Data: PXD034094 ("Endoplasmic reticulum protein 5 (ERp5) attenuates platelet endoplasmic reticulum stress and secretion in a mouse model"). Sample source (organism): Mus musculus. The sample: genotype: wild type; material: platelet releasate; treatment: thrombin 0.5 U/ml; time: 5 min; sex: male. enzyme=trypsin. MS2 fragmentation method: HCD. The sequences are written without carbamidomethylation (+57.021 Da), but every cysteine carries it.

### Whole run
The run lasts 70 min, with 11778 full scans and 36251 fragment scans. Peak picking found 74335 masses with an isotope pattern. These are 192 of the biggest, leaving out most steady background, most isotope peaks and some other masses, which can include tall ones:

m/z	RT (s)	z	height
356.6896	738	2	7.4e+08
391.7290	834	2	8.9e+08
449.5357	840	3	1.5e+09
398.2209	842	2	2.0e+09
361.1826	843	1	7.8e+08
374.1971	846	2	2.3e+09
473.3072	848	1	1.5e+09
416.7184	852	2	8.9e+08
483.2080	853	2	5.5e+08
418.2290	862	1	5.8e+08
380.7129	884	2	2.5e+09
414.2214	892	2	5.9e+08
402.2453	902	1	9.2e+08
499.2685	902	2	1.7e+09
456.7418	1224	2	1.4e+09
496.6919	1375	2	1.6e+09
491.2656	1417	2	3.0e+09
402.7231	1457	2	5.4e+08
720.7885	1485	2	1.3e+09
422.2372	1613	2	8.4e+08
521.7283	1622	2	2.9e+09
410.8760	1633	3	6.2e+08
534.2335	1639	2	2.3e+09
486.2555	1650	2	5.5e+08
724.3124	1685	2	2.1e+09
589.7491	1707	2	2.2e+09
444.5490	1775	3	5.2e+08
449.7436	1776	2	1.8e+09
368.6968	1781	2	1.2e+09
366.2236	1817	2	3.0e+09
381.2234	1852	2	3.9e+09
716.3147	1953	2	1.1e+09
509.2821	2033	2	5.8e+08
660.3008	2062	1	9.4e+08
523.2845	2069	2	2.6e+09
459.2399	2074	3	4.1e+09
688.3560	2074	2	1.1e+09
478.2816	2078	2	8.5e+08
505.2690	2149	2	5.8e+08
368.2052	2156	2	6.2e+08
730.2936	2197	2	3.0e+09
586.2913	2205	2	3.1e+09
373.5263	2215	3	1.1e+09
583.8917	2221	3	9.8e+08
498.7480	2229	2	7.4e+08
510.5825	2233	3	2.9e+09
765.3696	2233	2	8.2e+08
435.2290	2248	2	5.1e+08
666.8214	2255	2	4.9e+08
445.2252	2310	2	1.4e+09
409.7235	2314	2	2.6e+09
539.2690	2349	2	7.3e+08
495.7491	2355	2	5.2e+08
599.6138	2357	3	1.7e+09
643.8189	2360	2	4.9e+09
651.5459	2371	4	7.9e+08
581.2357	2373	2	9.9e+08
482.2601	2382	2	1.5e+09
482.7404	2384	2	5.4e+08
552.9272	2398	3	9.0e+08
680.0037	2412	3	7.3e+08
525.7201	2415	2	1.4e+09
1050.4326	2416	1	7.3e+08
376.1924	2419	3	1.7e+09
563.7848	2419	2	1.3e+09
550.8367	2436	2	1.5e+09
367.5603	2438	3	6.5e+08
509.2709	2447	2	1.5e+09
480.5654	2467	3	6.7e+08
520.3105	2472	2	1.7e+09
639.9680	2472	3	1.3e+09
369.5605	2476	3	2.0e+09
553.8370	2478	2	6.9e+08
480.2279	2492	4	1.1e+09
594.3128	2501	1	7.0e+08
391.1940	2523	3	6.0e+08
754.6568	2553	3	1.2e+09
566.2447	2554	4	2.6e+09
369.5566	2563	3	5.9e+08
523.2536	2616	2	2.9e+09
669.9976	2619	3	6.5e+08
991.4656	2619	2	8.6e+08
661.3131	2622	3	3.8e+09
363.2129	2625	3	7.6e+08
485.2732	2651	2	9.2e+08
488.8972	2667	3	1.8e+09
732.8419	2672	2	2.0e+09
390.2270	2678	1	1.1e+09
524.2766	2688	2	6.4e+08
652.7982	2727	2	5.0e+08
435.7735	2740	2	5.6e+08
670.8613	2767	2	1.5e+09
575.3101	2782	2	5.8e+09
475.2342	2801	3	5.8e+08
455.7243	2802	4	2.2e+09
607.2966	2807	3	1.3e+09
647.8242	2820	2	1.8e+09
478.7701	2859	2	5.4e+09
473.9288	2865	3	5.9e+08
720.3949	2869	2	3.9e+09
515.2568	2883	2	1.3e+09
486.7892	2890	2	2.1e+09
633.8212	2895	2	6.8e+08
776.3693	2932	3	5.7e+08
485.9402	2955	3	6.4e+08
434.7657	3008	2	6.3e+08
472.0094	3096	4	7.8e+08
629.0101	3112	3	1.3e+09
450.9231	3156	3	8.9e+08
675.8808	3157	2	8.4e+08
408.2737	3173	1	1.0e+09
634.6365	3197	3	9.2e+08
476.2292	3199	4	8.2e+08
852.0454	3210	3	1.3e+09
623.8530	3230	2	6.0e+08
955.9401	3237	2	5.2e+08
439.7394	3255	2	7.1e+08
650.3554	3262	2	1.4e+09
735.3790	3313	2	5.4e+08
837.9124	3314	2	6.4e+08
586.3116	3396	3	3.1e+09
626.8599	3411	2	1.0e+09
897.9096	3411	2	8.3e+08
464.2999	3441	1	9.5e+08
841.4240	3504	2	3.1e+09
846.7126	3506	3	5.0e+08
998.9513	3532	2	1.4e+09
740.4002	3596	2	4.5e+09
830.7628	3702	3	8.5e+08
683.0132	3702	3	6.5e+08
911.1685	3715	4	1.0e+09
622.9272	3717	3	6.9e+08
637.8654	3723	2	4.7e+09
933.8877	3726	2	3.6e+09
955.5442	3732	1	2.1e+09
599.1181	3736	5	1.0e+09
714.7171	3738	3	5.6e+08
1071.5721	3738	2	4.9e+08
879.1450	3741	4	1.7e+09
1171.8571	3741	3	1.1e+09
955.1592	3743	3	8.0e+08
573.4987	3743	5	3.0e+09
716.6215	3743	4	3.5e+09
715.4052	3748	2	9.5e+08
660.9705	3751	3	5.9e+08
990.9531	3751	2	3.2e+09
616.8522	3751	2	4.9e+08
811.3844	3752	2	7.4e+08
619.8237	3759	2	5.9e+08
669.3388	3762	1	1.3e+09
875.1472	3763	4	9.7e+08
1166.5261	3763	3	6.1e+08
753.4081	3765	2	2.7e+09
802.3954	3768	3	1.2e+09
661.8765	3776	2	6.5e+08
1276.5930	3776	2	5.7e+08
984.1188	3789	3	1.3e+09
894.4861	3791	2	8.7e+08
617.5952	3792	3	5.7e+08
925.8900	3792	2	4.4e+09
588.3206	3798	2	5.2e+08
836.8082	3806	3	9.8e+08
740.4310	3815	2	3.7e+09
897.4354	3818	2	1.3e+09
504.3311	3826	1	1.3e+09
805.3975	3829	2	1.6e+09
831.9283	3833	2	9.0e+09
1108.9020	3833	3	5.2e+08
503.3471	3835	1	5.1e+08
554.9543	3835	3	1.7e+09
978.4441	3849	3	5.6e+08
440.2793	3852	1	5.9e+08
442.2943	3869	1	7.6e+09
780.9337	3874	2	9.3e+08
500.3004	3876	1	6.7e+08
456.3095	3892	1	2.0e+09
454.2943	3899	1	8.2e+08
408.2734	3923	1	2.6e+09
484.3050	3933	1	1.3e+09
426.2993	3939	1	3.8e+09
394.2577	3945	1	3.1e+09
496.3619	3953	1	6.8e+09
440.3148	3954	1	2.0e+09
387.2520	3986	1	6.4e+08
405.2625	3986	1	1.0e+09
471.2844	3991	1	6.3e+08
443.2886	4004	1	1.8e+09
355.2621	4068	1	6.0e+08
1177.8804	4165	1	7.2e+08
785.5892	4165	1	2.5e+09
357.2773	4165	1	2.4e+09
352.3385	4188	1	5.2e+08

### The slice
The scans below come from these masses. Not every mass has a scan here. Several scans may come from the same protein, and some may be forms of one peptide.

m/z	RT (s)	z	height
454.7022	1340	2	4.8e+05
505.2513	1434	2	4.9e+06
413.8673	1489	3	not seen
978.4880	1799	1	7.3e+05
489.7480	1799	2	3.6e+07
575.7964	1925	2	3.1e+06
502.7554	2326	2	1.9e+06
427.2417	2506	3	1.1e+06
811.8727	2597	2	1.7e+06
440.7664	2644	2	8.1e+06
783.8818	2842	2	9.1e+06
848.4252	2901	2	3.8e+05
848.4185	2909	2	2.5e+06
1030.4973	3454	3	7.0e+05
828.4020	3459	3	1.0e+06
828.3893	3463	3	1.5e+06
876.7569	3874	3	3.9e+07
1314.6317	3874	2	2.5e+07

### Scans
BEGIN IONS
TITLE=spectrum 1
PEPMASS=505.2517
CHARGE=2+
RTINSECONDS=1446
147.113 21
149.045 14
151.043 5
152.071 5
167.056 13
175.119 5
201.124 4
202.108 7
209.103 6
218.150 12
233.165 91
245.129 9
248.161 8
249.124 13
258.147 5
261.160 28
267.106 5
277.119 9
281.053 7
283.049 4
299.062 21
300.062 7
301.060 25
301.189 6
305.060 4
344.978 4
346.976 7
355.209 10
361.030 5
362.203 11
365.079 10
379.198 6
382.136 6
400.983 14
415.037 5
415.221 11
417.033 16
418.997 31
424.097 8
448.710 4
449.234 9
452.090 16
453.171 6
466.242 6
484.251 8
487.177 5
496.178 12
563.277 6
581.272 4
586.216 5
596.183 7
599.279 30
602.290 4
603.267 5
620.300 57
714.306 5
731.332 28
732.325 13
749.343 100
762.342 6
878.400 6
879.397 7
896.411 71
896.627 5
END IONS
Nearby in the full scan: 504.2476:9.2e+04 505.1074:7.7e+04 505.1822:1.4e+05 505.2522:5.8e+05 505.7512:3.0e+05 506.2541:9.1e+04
Proposed peptide: IFEGNSNTK
Probability: 0.99
Close rivals: -
Fragment annotation:
- 147.113: y1
- 233.165: a2
- 248.161: y2
- 249.124: int. FE-CO
- 261.160: b2
- 277.119: int. FE
- 362.203: y3
- 448.710: y8++
- 449.234: y4
- 563.277: y5
- 602.290: y6-H2O
- 603.267: y6-NH3
- 620.300: y6
- 731.332: y7-H2O
- 749.343: y7
- 762.342: b7
- 878.400: y8-H2O
- 896.411: y8

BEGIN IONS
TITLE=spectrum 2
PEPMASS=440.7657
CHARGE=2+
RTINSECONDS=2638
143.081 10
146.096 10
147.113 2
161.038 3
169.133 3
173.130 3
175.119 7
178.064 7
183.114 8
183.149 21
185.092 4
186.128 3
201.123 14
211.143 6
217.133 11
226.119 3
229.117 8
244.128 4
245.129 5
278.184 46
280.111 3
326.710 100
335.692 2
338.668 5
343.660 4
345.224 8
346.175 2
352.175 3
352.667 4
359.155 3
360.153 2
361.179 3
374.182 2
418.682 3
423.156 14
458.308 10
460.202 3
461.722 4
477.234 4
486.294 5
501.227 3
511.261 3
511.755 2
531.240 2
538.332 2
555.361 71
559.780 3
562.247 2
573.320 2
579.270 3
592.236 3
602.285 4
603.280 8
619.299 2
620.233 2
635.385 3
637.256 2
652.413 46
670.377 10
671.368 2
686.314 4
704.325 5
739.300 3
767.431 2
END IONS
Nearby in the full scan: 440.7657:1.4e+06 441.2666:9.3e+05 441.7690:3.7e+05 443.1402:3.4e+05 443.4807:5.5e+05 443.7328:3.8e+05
Proposed peptide: LDPPIVAR
Probability: 0.99
Close rivals: -
Fragment annotation:
- 175.119: y1
- 183.149: int. PI-CO
- 201.123: a2
- 211.143: int. PI
- 229.117: b2
- 278.184: y5++
- 326.710: y6++
- 345.224: y3
- 458.308: y4
- 538.332: y5-NH3
- 555.361: y5
- 652.413: y6

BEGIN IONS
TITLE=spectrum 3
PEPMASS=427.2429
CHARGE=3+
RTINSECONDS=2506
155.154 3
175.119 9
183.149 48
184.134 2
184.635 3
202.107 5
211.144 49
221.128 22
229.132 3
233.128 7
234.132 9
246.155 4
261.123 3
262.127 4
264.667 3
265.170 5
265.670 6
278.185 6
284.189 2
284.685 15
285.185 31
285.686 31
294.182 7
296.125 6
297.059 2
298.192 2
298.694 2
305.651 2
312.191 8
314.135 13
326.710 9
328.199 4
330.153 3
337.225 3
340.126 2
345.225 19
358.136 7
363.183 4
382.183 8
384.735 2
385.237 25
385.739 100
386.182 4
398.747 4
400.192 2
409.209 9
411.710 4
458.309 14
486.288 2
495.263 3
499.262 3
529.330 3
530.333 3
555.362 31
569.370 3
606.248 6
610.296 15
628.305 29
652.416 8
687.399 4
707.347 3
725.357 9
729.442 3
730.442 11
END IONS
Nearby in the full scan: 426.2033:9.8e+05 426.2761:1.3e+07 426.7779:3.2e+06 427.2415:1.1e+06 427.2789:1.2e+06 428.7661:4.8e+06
Compared with scan 2, this peptide measures about 399.19 Da heavier. The peaks in common include scan 2's y1, y3, y4, y5, y5++, y6 and y6++. Shifted by that mass: that scan's b2 to 628.305 (b5 here).
Proposed peptide: ENRLDPPIVAR
Probability: 0.99
Close rivals: -
Fragment annotation:
- 175.119: y1
- 229.132: y2-NH3
- 246.155: y2
- 278.185: y5++
- 294.182: y8+++
- 305.651: b5-H2O++
- 326.710: y6++
- 328.199: y3-NH3
- 345.225: y3
- 363.183: b6++
- 382.183: b3-H2O
- 400.192: b3
- 411.710: b7++
- 458.309: y4
- 495.263: b4-H2O
- 499.262: int. NRLD
- 555.362: y5
- 610.296: b5-H2O
- 628.305: b5
- 652.416: y6
- 707.347: b6-H2O
- 725.357: b6

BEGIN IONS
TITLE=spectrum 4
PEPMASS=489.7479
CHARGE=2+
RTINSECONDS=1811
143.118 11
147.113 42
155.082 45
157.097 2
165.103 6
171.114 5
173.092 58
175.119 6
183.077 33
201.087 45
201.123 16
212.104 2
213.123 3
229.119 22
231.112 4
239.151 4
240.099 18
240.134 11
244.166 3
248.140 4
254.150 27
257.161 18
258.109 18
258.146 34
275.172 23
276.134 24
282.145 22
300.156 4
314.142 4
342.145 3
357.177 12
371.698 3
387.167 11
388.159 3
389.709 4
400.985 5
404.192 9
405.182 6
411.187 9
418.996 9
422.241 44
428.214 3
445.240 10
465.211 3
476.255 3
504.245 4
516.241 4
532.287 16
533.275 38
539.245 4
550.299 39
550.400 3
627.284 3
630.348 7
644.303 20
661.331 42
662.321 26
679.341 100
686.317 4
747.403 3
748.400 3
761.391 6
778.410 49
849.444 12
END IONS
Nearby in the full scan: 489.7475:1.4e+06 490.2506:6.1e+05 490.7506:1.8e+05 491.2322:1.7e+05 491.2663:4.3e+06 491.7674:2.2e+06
Proposed peptide: EAVEQFQK
Probability: 0.99
Close rivals: -
Fragment annotation:
- 143.118: int. AV-CO
- 147.113: y1
- 171.114: int. AV
- 173.092: a2
- 183.077: b2-H2O
- 201.087: b2
- 201.123: int. VE-CO
- 229.119: int. VE
- 240.099: int. EQ-H2O
- 248.140: int. QF-CO
- 257.161: y2-H2O
- 258.109: int. EQ
- 258.146: y2-NH3
- 275.172: y2
- 276.134: int. QF
- 282.145: b3-H2O
- 300.156: b3
- 357.177: int. VEQ
- 389.709: y6++
- 404.192: int. QFQ
- 411.187: b4-H2O
- 422.241: y3
- 428.214: int. AVEQ
- 504.245: int. VEQF
- 532.287: y4-H2O
- 533.275: y4-NH3
- 539.245: b5-H2O
- 550.299: y4
- 661.331: y5-H2O
- 662.321: y5-NH3
- 679.341: y5
- 686.317: b6-H2O
- 761.391: y6-NH3
- 778.410: y6
- 849.444: y7

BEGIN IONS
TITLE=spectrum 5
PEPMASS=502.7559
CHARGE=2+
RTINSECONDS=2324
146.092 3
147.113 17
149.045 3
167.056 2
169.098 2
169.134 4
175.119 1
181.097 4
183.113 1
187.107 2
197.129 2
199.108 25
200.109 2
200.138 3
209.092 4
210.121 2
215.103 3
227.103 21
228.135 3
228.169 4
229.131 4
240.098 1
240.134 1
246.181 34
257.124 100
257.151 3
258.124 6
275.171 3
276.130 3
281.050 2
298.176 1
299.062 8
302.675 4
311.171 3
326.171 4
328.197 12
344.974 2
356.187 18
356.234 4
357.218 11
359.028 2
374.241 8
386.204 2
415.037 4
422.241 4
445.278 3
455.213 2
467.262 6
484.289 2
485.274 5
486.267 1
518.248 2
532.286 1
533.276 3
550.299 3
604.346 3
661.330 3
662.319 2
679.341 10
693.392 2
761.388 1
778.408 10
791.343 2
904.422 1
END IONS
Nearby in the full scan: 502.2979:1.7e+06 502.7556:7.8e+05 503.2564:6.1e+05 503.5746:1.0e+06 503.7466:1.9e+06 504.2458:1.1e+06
Against scan 4, this peptide measures about 26.02 Da heavier. The peaks in common include scan 4's y1, y2, y3, y4, y5 and y6. Moved by the same mass: that scan's b2 to 227.103, b3 to 326.171.
Proposed peptide: [Delta:H(2)C(2)]-EAVEQFQK
Probability: 0.85
Close rivals: -
Fragment annotation:
- 147.113: y1
- 199.108: a2
- 200.109: a2 iso1
- 209.092: b2-H2O
- 227.103: b2
- 275.171: y2
- 298.176: a3
- 326.171: b3
- 422.241: y3
- 455.213: b4
- 532.286: y4-H2O
- 533.276: y4-NH3
- 550.299: y4
- 661.330: y5-H2O
- 662.319: y5-NH3
- 679.341: y5
- 761.388: y6-NH3
- 778.408: y6

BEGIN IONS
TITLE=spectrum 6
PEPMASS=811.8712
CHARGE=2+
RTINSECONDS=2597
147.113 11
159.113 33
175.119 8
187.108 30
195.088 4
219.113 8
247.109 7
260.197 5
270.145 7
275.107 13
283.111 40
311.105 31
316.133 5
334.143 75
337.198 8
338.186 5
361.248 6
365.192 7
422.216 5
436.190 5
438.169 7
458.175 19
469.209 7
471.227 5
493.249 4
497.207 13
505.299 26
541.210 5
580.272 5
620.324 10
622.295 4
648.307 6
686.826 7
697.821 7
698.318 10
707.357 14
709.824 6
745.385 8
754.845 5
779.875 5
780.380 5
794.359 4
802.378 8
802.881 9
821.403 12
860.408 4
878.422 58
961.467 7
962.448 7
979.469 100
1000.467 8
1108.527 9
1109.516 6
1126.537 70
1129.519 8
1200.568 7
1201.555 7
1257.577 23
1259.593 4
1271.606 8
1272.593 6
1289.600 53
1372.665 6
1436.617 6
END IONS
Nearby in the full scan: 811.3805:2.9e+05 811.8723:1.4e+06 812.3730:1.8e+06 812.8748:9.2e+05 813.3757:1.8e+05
Proposed peptide: SVM[Oxidation]YFTGNSDGSTIK
Probability: 0.99
Close rivals: -
Fragment annotation:
- 147.113: y1
- 159.113: a2
- 187.108: b2
- 247.109: int. VM[Oxidation]
- 260.197: y2
- 270.145: b3-CH4SO
- 283.111: int. M[Oxidation]Y-CO
- 311.105: int. M[Oxidation]Y
- 316.133: b3-H2O
- 334.143: b3
- 361.248: y3
- 458.175: int. M[Oxidation]YF
- 469.209: a4
- 497.207: b4
- 505.299: y5
- 580.272: b5-CH4SO
- 620.324: y6
- 707.357: y7
- 779.875: prec-CH4SO++
- 780.380: prec-CH4SO++ iso1
- 821.403: y8
- 860.408: y9-H2O
- 878.422: y9
- 961.467: y10-H2O
- 962.448: y10-NH3
- 979.469: y10
- 1108.527: y11-H2O
- 1109.516: y11-NH3
- 1126.537: y11
- 1289.600: y12

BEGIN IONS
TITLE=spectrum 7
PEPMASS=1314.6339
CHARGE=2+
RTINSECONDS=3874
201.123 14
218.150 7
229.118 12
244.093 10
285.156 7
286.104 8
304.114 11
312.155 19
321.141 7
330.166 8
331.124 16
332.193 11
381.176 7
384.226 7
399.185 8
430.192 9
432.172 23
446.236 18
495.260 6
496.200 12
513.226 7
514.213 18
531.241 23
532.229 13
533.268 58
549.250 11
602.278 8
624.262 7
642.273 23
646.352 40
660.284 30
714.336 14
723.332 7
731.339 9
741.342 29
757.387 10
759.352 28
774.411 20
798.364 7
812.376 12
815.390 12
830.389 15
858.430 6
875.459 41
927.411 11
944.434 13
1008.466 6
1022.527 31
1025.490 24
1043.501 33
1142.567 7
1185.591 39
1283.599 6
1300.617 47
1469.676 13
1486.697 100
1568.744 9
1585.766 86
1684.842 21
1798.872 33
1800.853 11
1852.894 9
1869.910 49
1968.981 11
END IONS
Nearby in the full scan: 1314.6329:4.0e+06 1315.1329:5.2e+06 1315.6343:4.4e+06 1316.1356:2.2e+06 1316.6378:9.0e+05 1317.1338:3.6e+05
Proposed peptide: EVTSDQVANVVWDYFTQLSNNAK
Probability: 0.99
Close rivals: -
Fragment annotation:
- 201.123: a2
- 218.150: y2
- 229.118: b2
- 244.093: int. DQ
- 285.156: int. VAN
- 286.104: int. TSD-H2O
- 304.114: int. TSD
- 312.155: b3-H2O
- 330.166: b3
- 331.124: int. SDQ
- 332.193: y3
- 384.226: int. VANV
- 399.185: b4-H2O
- 430.192: int. SDQV
- 432.172: int. TSDQ
- 446.236: y4
- 514.213: b5-H2O
- 532.229: b5
- 533.268: y5
- 642.273: b6-H2O
- 646.352: y6
- 660.284: b6
- 741.342: b7-H2O
- 757.387: y7-NH3
- 759.352: b7
- 774.411: y7
- 812.376: b8-H2O
- 830.389: b8
- 858.430: y8-NH3
- 875.459: y8
- 927.411: b9-NH3
- 944.434: b9
- 1022.527: y9
- 1025.490: b10-H2O
- 1043.501: b10
- 1142.567: b11
- 1185.591: y10
- 1283.599: y11-NH3
- 1300.617: y11
- 1469.676: y12-NH3
- 1486.697: y12
- 1568.744: y13-NH3
- 1585.766: y13
- 1684.842: y14
- 1798.872: y15
- 1852.894: y16-NH3
- 1869.910: y16
- 1968.981: y17

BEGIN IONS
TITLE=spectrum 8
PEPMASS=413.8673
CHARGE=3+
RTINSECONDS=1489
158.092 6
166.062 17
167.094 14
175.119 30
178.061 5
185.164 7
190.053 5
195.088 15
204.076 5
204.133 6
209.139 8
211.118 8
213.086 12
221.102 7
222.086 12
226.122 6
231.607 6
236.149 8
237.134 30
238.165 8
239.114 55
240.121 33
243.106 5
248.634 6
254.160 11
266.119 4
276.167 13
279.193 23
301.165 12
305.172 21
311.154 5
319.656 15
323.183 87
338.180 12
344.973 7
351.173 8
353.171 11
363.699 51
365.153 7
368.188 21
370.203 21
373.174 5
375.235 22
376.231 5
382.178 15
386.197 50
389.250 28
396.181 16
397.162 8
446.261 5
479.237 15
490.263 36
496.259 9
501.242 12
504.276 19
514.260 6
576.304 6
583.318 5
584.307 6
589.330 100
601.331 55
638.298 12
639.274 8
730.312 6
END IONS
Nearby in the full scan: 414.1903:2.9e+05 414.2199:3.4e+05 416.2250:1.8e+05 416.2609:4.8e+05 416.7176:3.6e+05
Proposed peptide: VHNQCPDITR
Probability: 0.99
Close rivals: -
Fragment annotation:
- 158.092: y1-NH3
- 175.119: y1
- 209.139: a2
- 231.607: b4-NH3++
- 237.134: b2
- 240.121: b4++
- 276.167: y2
- 301.165: y5++
- 323.183: a3
- 351.173: b3
- 389.250: y3
- 479.237: b4
- 504.276: y4
- 583.318: y5-H2O
- 584.307: y5-NH3
- 601.331: y5

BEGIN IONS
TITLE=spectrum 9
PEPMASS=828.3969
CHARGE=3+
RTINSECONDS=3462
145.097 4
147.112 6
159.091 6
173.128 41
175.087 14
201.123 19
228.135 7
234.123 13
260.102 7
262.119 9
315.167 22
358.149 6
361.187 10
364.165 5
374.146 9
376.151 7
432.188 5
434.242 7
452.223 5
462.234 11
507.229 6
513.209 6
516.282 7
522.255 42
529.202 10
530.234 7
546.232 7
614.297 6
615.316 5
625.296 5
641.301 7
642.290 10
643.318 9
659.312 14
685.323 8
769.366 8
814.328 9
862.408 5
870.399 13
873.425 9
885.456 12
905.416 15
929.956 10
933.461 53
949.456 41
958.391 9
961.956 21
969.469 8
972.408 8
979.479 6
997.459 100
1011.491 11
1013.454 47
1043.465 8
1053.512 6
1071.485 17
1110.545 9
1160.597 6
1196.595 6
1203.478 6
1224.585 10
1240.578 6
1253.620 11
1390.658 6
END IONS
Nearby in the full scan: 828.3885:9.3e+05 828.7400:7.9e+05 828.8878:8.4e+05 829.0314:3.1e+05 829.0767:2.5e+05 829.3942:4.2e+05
Proposed peptide: SLNFVLSANM[Oxidation]HGGAVVANYPYDK
Probability: 0.85
Close rivals: -
Fragment annotation:
- 147.112: y1
- 173.128: a2
- 201.123: b2
- 228.135: int. GAV
- 315.167: b3
- 361.187: int. NFV
- 376.151: int. PYD
- 434.242: a4
- 462.234: b4
- 522.255: y4
- 685.323: y5
- 769.366: y14++
- 870.399: y7
- 905.416: y17++
- 929.956: y18-CH4SO++
- 961.956: y18++
- 969.469: y8
- 1011.491: y19++
- 1196.595: y11
- 1253.620: y12

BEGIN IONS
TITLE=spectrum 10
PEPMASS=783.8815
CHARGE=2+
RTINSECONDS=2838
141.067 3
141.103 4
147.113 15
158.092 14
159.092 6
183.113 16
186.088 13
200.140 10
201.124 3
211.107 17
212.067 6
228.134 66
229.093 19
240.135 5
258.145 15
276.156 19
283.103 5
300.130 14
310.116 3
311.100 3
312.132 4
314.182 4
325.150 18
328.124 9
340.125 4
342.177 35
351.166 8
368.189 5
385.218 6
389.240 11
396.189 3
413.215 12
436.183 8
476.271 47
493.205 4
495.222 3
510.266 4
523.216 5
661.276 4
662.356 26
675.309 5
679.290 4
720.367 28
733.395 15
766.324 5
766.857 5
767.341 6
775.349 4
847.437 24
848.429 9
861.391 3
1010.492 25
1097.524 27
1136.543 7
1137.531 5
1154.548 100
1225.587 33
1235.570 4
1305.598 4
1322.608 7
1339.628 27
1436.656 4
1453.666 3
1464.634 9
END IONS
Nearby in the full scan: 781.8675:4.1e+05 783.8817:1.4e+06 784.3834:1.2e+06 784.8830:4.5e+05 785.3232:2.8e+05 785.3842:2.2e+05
Proposed peptide: LNNAGSYNAWSIEK
Probability: 0.99
Close rivals: -
Fragment annotation:
- 147.113: y1
- 158.092: int. NA-CO
- 159.092: immonium W
- 183.113: int. SI-H2O
- 186.088: int. NA
- 200.140: a2
- 201.124: int. SI
- 211.107: b2-NH3
- 228.134: b2
- 229.093: int. NN
- 258.145: y2-H2O
- 276.156: y2
- 300.130: int. NNA
- 314.182: a3
- 325.150: b3-NH3
- 342.177: b3
- 385.218: a4
- 389.240: y3
- 396.189: b4-NH3
- 413.215: b4
- 436.183: int. SYNA
- 476.271: y4
- 662.356: y5
- 733.395: y6
- 847.437: y7
- 1010.492: y8
- 1097.524: y9
- 1136.543: y10-H2O
- 1137.531: y10-NH3
- 1154.548: y10
- 1225.587: y11
- 1322.608: y12-NH3
- 1339.628: y12
- 1436.656: y13-NH3
- 1453.666: y13

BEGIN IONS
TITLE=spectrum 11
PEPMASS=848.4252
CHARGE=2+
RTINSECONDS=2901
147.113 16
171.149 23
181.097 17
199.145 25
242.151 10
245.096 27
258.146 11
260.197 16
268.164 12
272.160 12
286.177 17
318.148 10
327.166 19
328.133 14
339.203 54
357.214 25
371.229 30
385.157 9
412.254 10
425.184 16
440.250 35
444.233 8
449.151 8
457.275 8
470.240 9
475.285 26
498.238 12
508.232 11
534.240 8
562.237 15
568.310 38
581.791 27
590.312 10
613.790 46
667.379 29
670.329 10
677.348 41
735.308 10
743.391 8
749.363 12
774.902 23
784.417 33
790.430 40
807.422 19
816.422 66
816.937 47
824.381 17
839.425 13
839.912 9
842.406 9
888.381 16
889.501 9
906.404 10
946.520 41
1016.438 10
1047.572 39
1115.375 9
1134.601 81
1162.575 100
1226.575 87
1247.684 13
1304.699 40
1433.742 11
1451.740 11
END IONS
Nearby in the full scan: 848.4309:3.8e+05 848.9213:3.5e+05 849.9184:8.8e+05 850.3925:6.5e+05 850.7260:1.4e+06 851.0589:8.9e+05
Proposed peptide: M[Oxidation]PM[Oxidation]GLSTGVISDSQIK
Probability: 0.90
Close rivals: -
Fragment annotation:
- 147.113: y1
- 181.097: b2-CH4SO
- 245.096: b2
- 258.146: int. GLS
- 260.197: y2
- 318.148: int. M[Oxidation]GL
- 328.133: b3-CH4SO
- 357.214: int. GVIS
- 371.229: y3-NH3
- 385.157: b4-CH4SO
- 449.151: b4
- 457.275: y4-H2O
- 475.285: y4
- 498.238: b5-CH4SO
- 534.240: a5
- 562.237: b5
- 590.312: y5
- 677.348: y6
- 774.902: y15++
- 790.430: y7
- 816.422: prec-CH4SO++
- 839.912: prec-NH3++
- 842.406: b9-CH4SO
- 889.501: y8
- 906.404: b9
- 946.520: y9
- 1047.572: y10
- 1134.601: y11
- 1247.684: y12
- 1304.699: y13
- 1433.742: y14-H2O
- 1451.740: y14

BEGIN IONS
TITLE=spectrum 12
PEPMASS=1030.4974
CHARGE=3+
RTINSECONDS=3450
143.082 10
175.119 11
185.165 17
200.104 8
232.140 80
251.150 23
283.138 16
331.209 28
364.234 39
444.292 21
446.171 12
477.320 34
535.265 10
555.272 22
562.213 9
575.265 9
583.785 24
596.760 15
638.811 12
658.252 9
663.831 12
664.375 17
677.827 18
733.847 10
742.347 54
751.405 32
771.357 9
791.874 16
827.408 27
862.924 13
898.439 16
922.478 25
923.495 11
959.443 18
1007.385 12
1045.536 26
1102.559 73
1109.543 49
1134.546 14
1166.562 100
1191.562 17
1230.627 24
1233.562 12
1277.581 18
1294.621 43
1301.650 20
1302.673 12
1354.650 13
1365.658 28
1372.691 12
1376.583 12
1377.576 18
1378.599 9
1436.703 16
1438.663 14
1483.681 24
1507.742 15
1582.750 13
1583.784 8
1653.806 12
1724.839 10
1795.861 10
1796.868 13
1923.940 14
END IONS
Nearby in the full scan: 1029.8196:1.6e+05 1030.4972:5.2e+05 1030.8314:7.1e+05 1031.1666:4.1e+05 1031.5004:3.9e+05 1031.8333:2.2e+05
Proposed peptide: IHILPSM[Oxidation]NPDGYEVAAAQGPNM[Oxidation]SGYLVGR
Probability: 0.99
Close rivals: -
Fragment annotation:
- 143.082: int. AA
- 175.119: y1
- 200.104: int. AQ
- 232.140: y2
- 251.150: b2
- 283.138: int. QGP
- 331.209: y3
- 364.234: b3
- 444.292: y4
- 446.171: int. PSM[Oxidation]N
- 477.320: b4
- 555.272: y10++
- 562.213: int. PDGYE
- 575.265: y11-NH3++
- 583.785: y11++
- 638.811: y12-H2O++
- 658.252: int. PSM[Oxidation]NPD
- 664.375: y6
- 677.827: b12++
- 733.847: b13-NH3++
- 742.347: b13++
- 751.405: y7
- 791.874: b14++
- 827.408: b15++
- 862.924: b16++
- 898.439: y8
- 922.478: b8
- 1045.536: y10-CH4SO
- 1102.559: y11-CH4SO
- 1109.543: y10
- 1134.546: b10
- 1166.562: y11
- 1191.562: b11
- 1230.627: y12-CH4SO
- 1233.562: b24-NH3++
- 1277.581: y12-NH3
- 1294.621: y12
- 1354.650: b12
- 1365.658: y13
- 1372.691: y14-CH4SO
- 1436.703: y14
- 1483.681: b13
- 1507.742: y15
- 1582.750: b14
- 1653.806: b15
- 1724.839: b16
- 1795.861: b17
- 1796.868: b17 iso1
- 1923.940: b18

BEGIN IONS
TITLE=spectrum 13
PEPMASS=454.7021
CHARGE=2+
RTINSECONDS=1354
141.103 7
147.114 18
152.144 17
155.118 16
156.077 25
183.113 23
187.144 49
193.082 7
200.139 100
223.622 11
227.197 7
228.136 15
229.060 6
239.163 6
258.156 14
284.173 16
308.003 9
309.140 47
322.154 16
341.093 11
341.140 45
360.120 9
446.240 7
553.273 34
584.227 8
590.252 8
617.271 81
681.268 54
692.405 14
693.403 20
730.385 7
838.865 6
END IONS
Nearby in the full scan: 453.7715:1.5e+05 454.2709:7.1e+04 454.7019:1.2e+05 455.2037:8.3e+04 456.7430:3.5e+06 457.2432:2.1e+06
Proposed peptide: no peptide assigned

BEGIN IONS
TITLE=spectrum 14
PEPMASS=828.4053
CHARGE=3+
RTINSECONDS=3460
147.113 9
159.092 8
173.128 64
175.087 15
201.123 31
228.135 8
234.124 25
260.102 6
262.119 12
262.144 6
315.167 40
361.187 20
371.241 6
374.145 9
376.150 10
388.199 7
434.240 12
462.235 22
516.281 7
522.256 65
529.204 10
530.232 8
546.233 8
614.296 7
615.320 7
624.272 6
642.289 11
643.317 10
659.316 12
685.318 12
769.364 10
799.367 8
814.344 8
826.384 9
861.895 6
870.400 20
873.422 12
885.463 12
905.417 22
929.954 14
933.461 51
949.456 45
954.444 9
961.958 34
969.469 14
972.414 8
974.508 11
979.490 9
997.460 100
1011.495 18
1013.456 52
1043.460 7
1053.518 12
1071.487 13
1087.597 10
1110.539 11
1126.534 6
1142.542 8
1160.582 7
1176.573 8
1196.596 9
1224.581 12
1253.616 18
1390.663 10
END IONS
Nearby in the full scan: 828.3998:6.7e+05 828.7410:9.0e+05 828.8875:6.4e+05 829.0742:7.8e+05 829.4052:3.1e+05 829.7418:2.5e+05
Same precursor as scan 9 and at about the same time. The peaks in common include that scan's y7, y8, y11, y12, y14++, y17++, y18++ and y19++.
Proposed peptide: SLNFVLSANM[Oxidation]HGGAVVANYPYDK
Probability: 0.99
Close rivals: -
Fragment annotation:
- 147.113: y1
- 173.128: a2
- 201.123: b2
- 228.135: int. GAV
- 315.167: b3
- 361.187: int. NFV
- 376.150: int. PYD
- 434.240: a4
- 462.235: b4
- 522.256: y4
- 685.318: y5
- 769.364: y14++
- 799.367: y6
- 826.384: y15++
- 861.895: y16++
- 870.400: y7
- 873.422: y17-CH4SO++
- 905.417: y17++
- 929.954: y18-CH4SO++
- 961.958: y18++
- 969.469: y8
- 979.490: y19-CH4SO++
- 1011.495: y19++
- 1196.596: y11
- 1253.616: y12

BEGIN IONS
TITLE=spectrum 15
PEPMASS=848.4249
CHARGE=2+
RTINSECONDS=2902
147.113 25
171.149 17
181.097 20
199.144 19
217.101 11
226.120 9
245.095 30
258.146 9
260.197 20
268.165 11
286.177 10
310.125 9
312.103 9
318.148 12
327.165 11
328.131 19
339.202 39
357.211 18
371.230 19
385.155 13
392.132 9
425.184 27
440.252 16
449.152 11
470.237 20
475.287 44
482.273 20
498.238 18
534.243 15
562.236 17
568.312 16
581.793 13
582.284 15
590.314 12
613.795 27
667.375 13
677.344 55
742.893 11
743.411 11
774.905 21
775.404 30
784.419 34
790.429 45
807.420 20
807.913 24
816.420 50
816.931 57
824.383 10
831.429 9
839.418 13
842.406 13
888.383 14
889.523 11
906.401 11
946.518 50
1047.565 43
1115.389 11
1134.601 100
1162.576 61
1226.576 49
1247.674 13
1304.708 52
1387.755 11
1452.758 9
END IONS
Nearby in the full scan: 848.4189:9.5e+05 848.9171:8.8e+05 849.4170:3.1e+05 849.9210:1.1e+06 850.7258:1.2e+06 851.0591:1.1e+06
Same precursor as scan 11 and at about the same time. Recurring here: scan 11's y6, y7, y9, y10, y11, y12, y13 and y15++.
Proposed peptide: M[Oxidation]PM[Oxidation]GLSTGVISDSQIK
Probability: 0.90
Close rivals: -
Fragment annotation:
- 147.113: y1
- 181.097: b2-CH4SO
- 217.101: a2
- 245.095: b2
- 258.146: int. GLS
- 260.197: y2
- 318.148: int. M[Oxidation]GL
- 328.131: b3-CH4SO
- 357.211: int. GVIS
- 371.230: y3-NH3
- 385.155: b4-CH4SO
- 392.132: b3
- 449.152: b4
- 475.287: y4
- 498.238: b5-CH4SO
- 534.243: a5
- 562.236: b5
- 590.314: y5
- 677.344: y6
- 774.905: y15++
- 775.404: y15++ iso1
- 790.429: y7
- 816.420: prec-CH4SO++
- 839.418: prec-H2O++
- 842.406: b9-CH4SO
- 906.401: b9
- 946.518: y9
- 1047.565: y10
- 1134.601: y11
- 1247.674: y12
- 1304.708: y13

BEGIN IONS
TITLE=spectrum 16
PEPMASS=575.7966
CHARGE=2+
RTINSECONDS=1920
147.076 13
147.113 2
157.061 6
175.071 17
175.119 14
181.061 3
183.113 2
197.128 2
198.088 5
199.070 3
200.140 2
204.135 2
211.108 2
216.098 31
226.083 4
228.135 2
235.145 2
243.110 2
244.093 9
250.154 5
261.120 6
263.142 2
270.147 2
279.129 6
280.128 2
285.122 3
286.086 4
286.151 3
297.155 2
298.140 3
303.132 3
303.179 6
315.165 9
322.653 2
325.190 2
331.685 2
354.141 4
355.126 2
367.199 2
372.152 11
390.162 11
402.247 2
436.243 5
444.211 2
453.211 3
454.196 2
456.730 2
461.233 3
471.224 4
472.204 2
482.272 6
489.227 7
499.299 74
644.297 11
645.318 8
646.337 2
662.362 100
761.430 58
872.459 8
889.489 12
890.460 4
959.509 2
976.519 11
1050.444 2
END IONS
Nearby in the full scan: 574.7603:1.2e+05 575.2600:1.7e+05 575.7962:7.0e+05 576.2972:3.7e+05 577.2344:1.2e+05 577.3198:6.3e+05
Proposed peptide: SSSQVYPVQR
Probability: 0.99
Close rivals: -
Fragment annotation:
- 147.076: a2
- 157.061: b2-H2O
- 175.071: b2
- 175.119: y1
- 197.128: int. PV
- 198.088: int. SQ-H2O
- 200.140: int. QV-CO
- 216.098: int. SQ
- 228.135: int. QV
- 244.093: b3-H2O
- 285.122: int. SSQ-H2O
- 286.151: y2-NH3
- 297.155: int. SQV-H2O
- 303.132: int. SSQ
- 303.179: y2
- 315.165: int. SQV
- 325.190: int. PVQ
- 331.685: y5++
- 372.152: b4-H2O
- 390.162: b4
- 402.247: y3
- 461.233: a5
- 471.224: b5-H2O
- 472.204: b5-NH3
- 482.272: y4-NH3
- 489.227: b5
- 499.299: y4
- 662.362: y5
- 761.430: y6
- 872.459: y7-NH3
- 889.489: y7
- 976.519: y8

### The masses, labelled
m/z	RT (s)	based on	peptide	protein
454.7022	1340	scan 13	unlabelled	-
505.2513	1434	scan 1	IFEGNSNTK	F5
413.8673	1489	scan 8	VHNQCPDITR	Cpn1
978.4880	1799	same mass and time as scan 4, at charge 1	EAVEQFQK	Apoa4
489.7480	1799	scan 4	EAVEQFQK	Apoa4
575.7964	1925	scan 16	SSSQVYPVQR	Cpn1
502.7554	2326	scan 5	[Delta:H(2)C(2)]-EAVEQFQK	Apoa4
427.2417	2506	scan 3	ENRLDPPIVAR	F5
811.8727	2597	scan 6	SVM[Oxidation]YFTGNSDGSTIK	F5
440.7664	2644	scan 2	LDPPIVAR	F5
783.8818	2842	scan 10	LNNAGSYNAWSIEK	F5
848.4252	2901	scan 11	M[Oxidation]PM[Oxidation]GLSTGVISDSQIK	F5
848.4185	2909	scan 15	M[Oxidation]PM[Oxidation]GLSTGVISDSQIK	F5
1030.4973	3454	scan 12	IHILPSM[Oxidation]NPDGYEVAAAQGPNM[Oxidation]SGYLVGR	Cpn1
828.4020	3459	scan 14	SLNFVLSANM[Oxidation]HGGAVVANYPYDK	Cpn1
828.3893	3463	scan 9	SLNFVLSANM[Oxidation]HGGAVVANYPYDK	Cpn1
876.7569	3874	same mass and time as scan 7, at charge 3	EVTSDQVANVVWDYFTQLSNNAK	Apoa4
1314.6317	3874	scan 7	EVTSDQVANVVWDYFTQLSNNAK	Apoa4

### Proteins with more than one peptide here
- Scans 1, 2, 3, 6, 10, 11 and 15: 6 peptides of Coagulation factor V (F5, O88783). These scans cover residues 1868-1883, 1898-1911, 1973-1998 and 2136-2144 of its 2183 residues.
- Scans 4, 5 and 7: 2 peptides of Apolipoprotein A-IV (Apoa4, P06728). These scans cover residues 21-51 of its 395 residues.
- Scans 8, 9, 12, 14 and 16: 4 peptides of Carboxypeptidase N catalytic chain (Cpn1, Q9JJN5). These scans cover residues 38-47, 123-151, 206-228 and 418-427 of its 457 residues.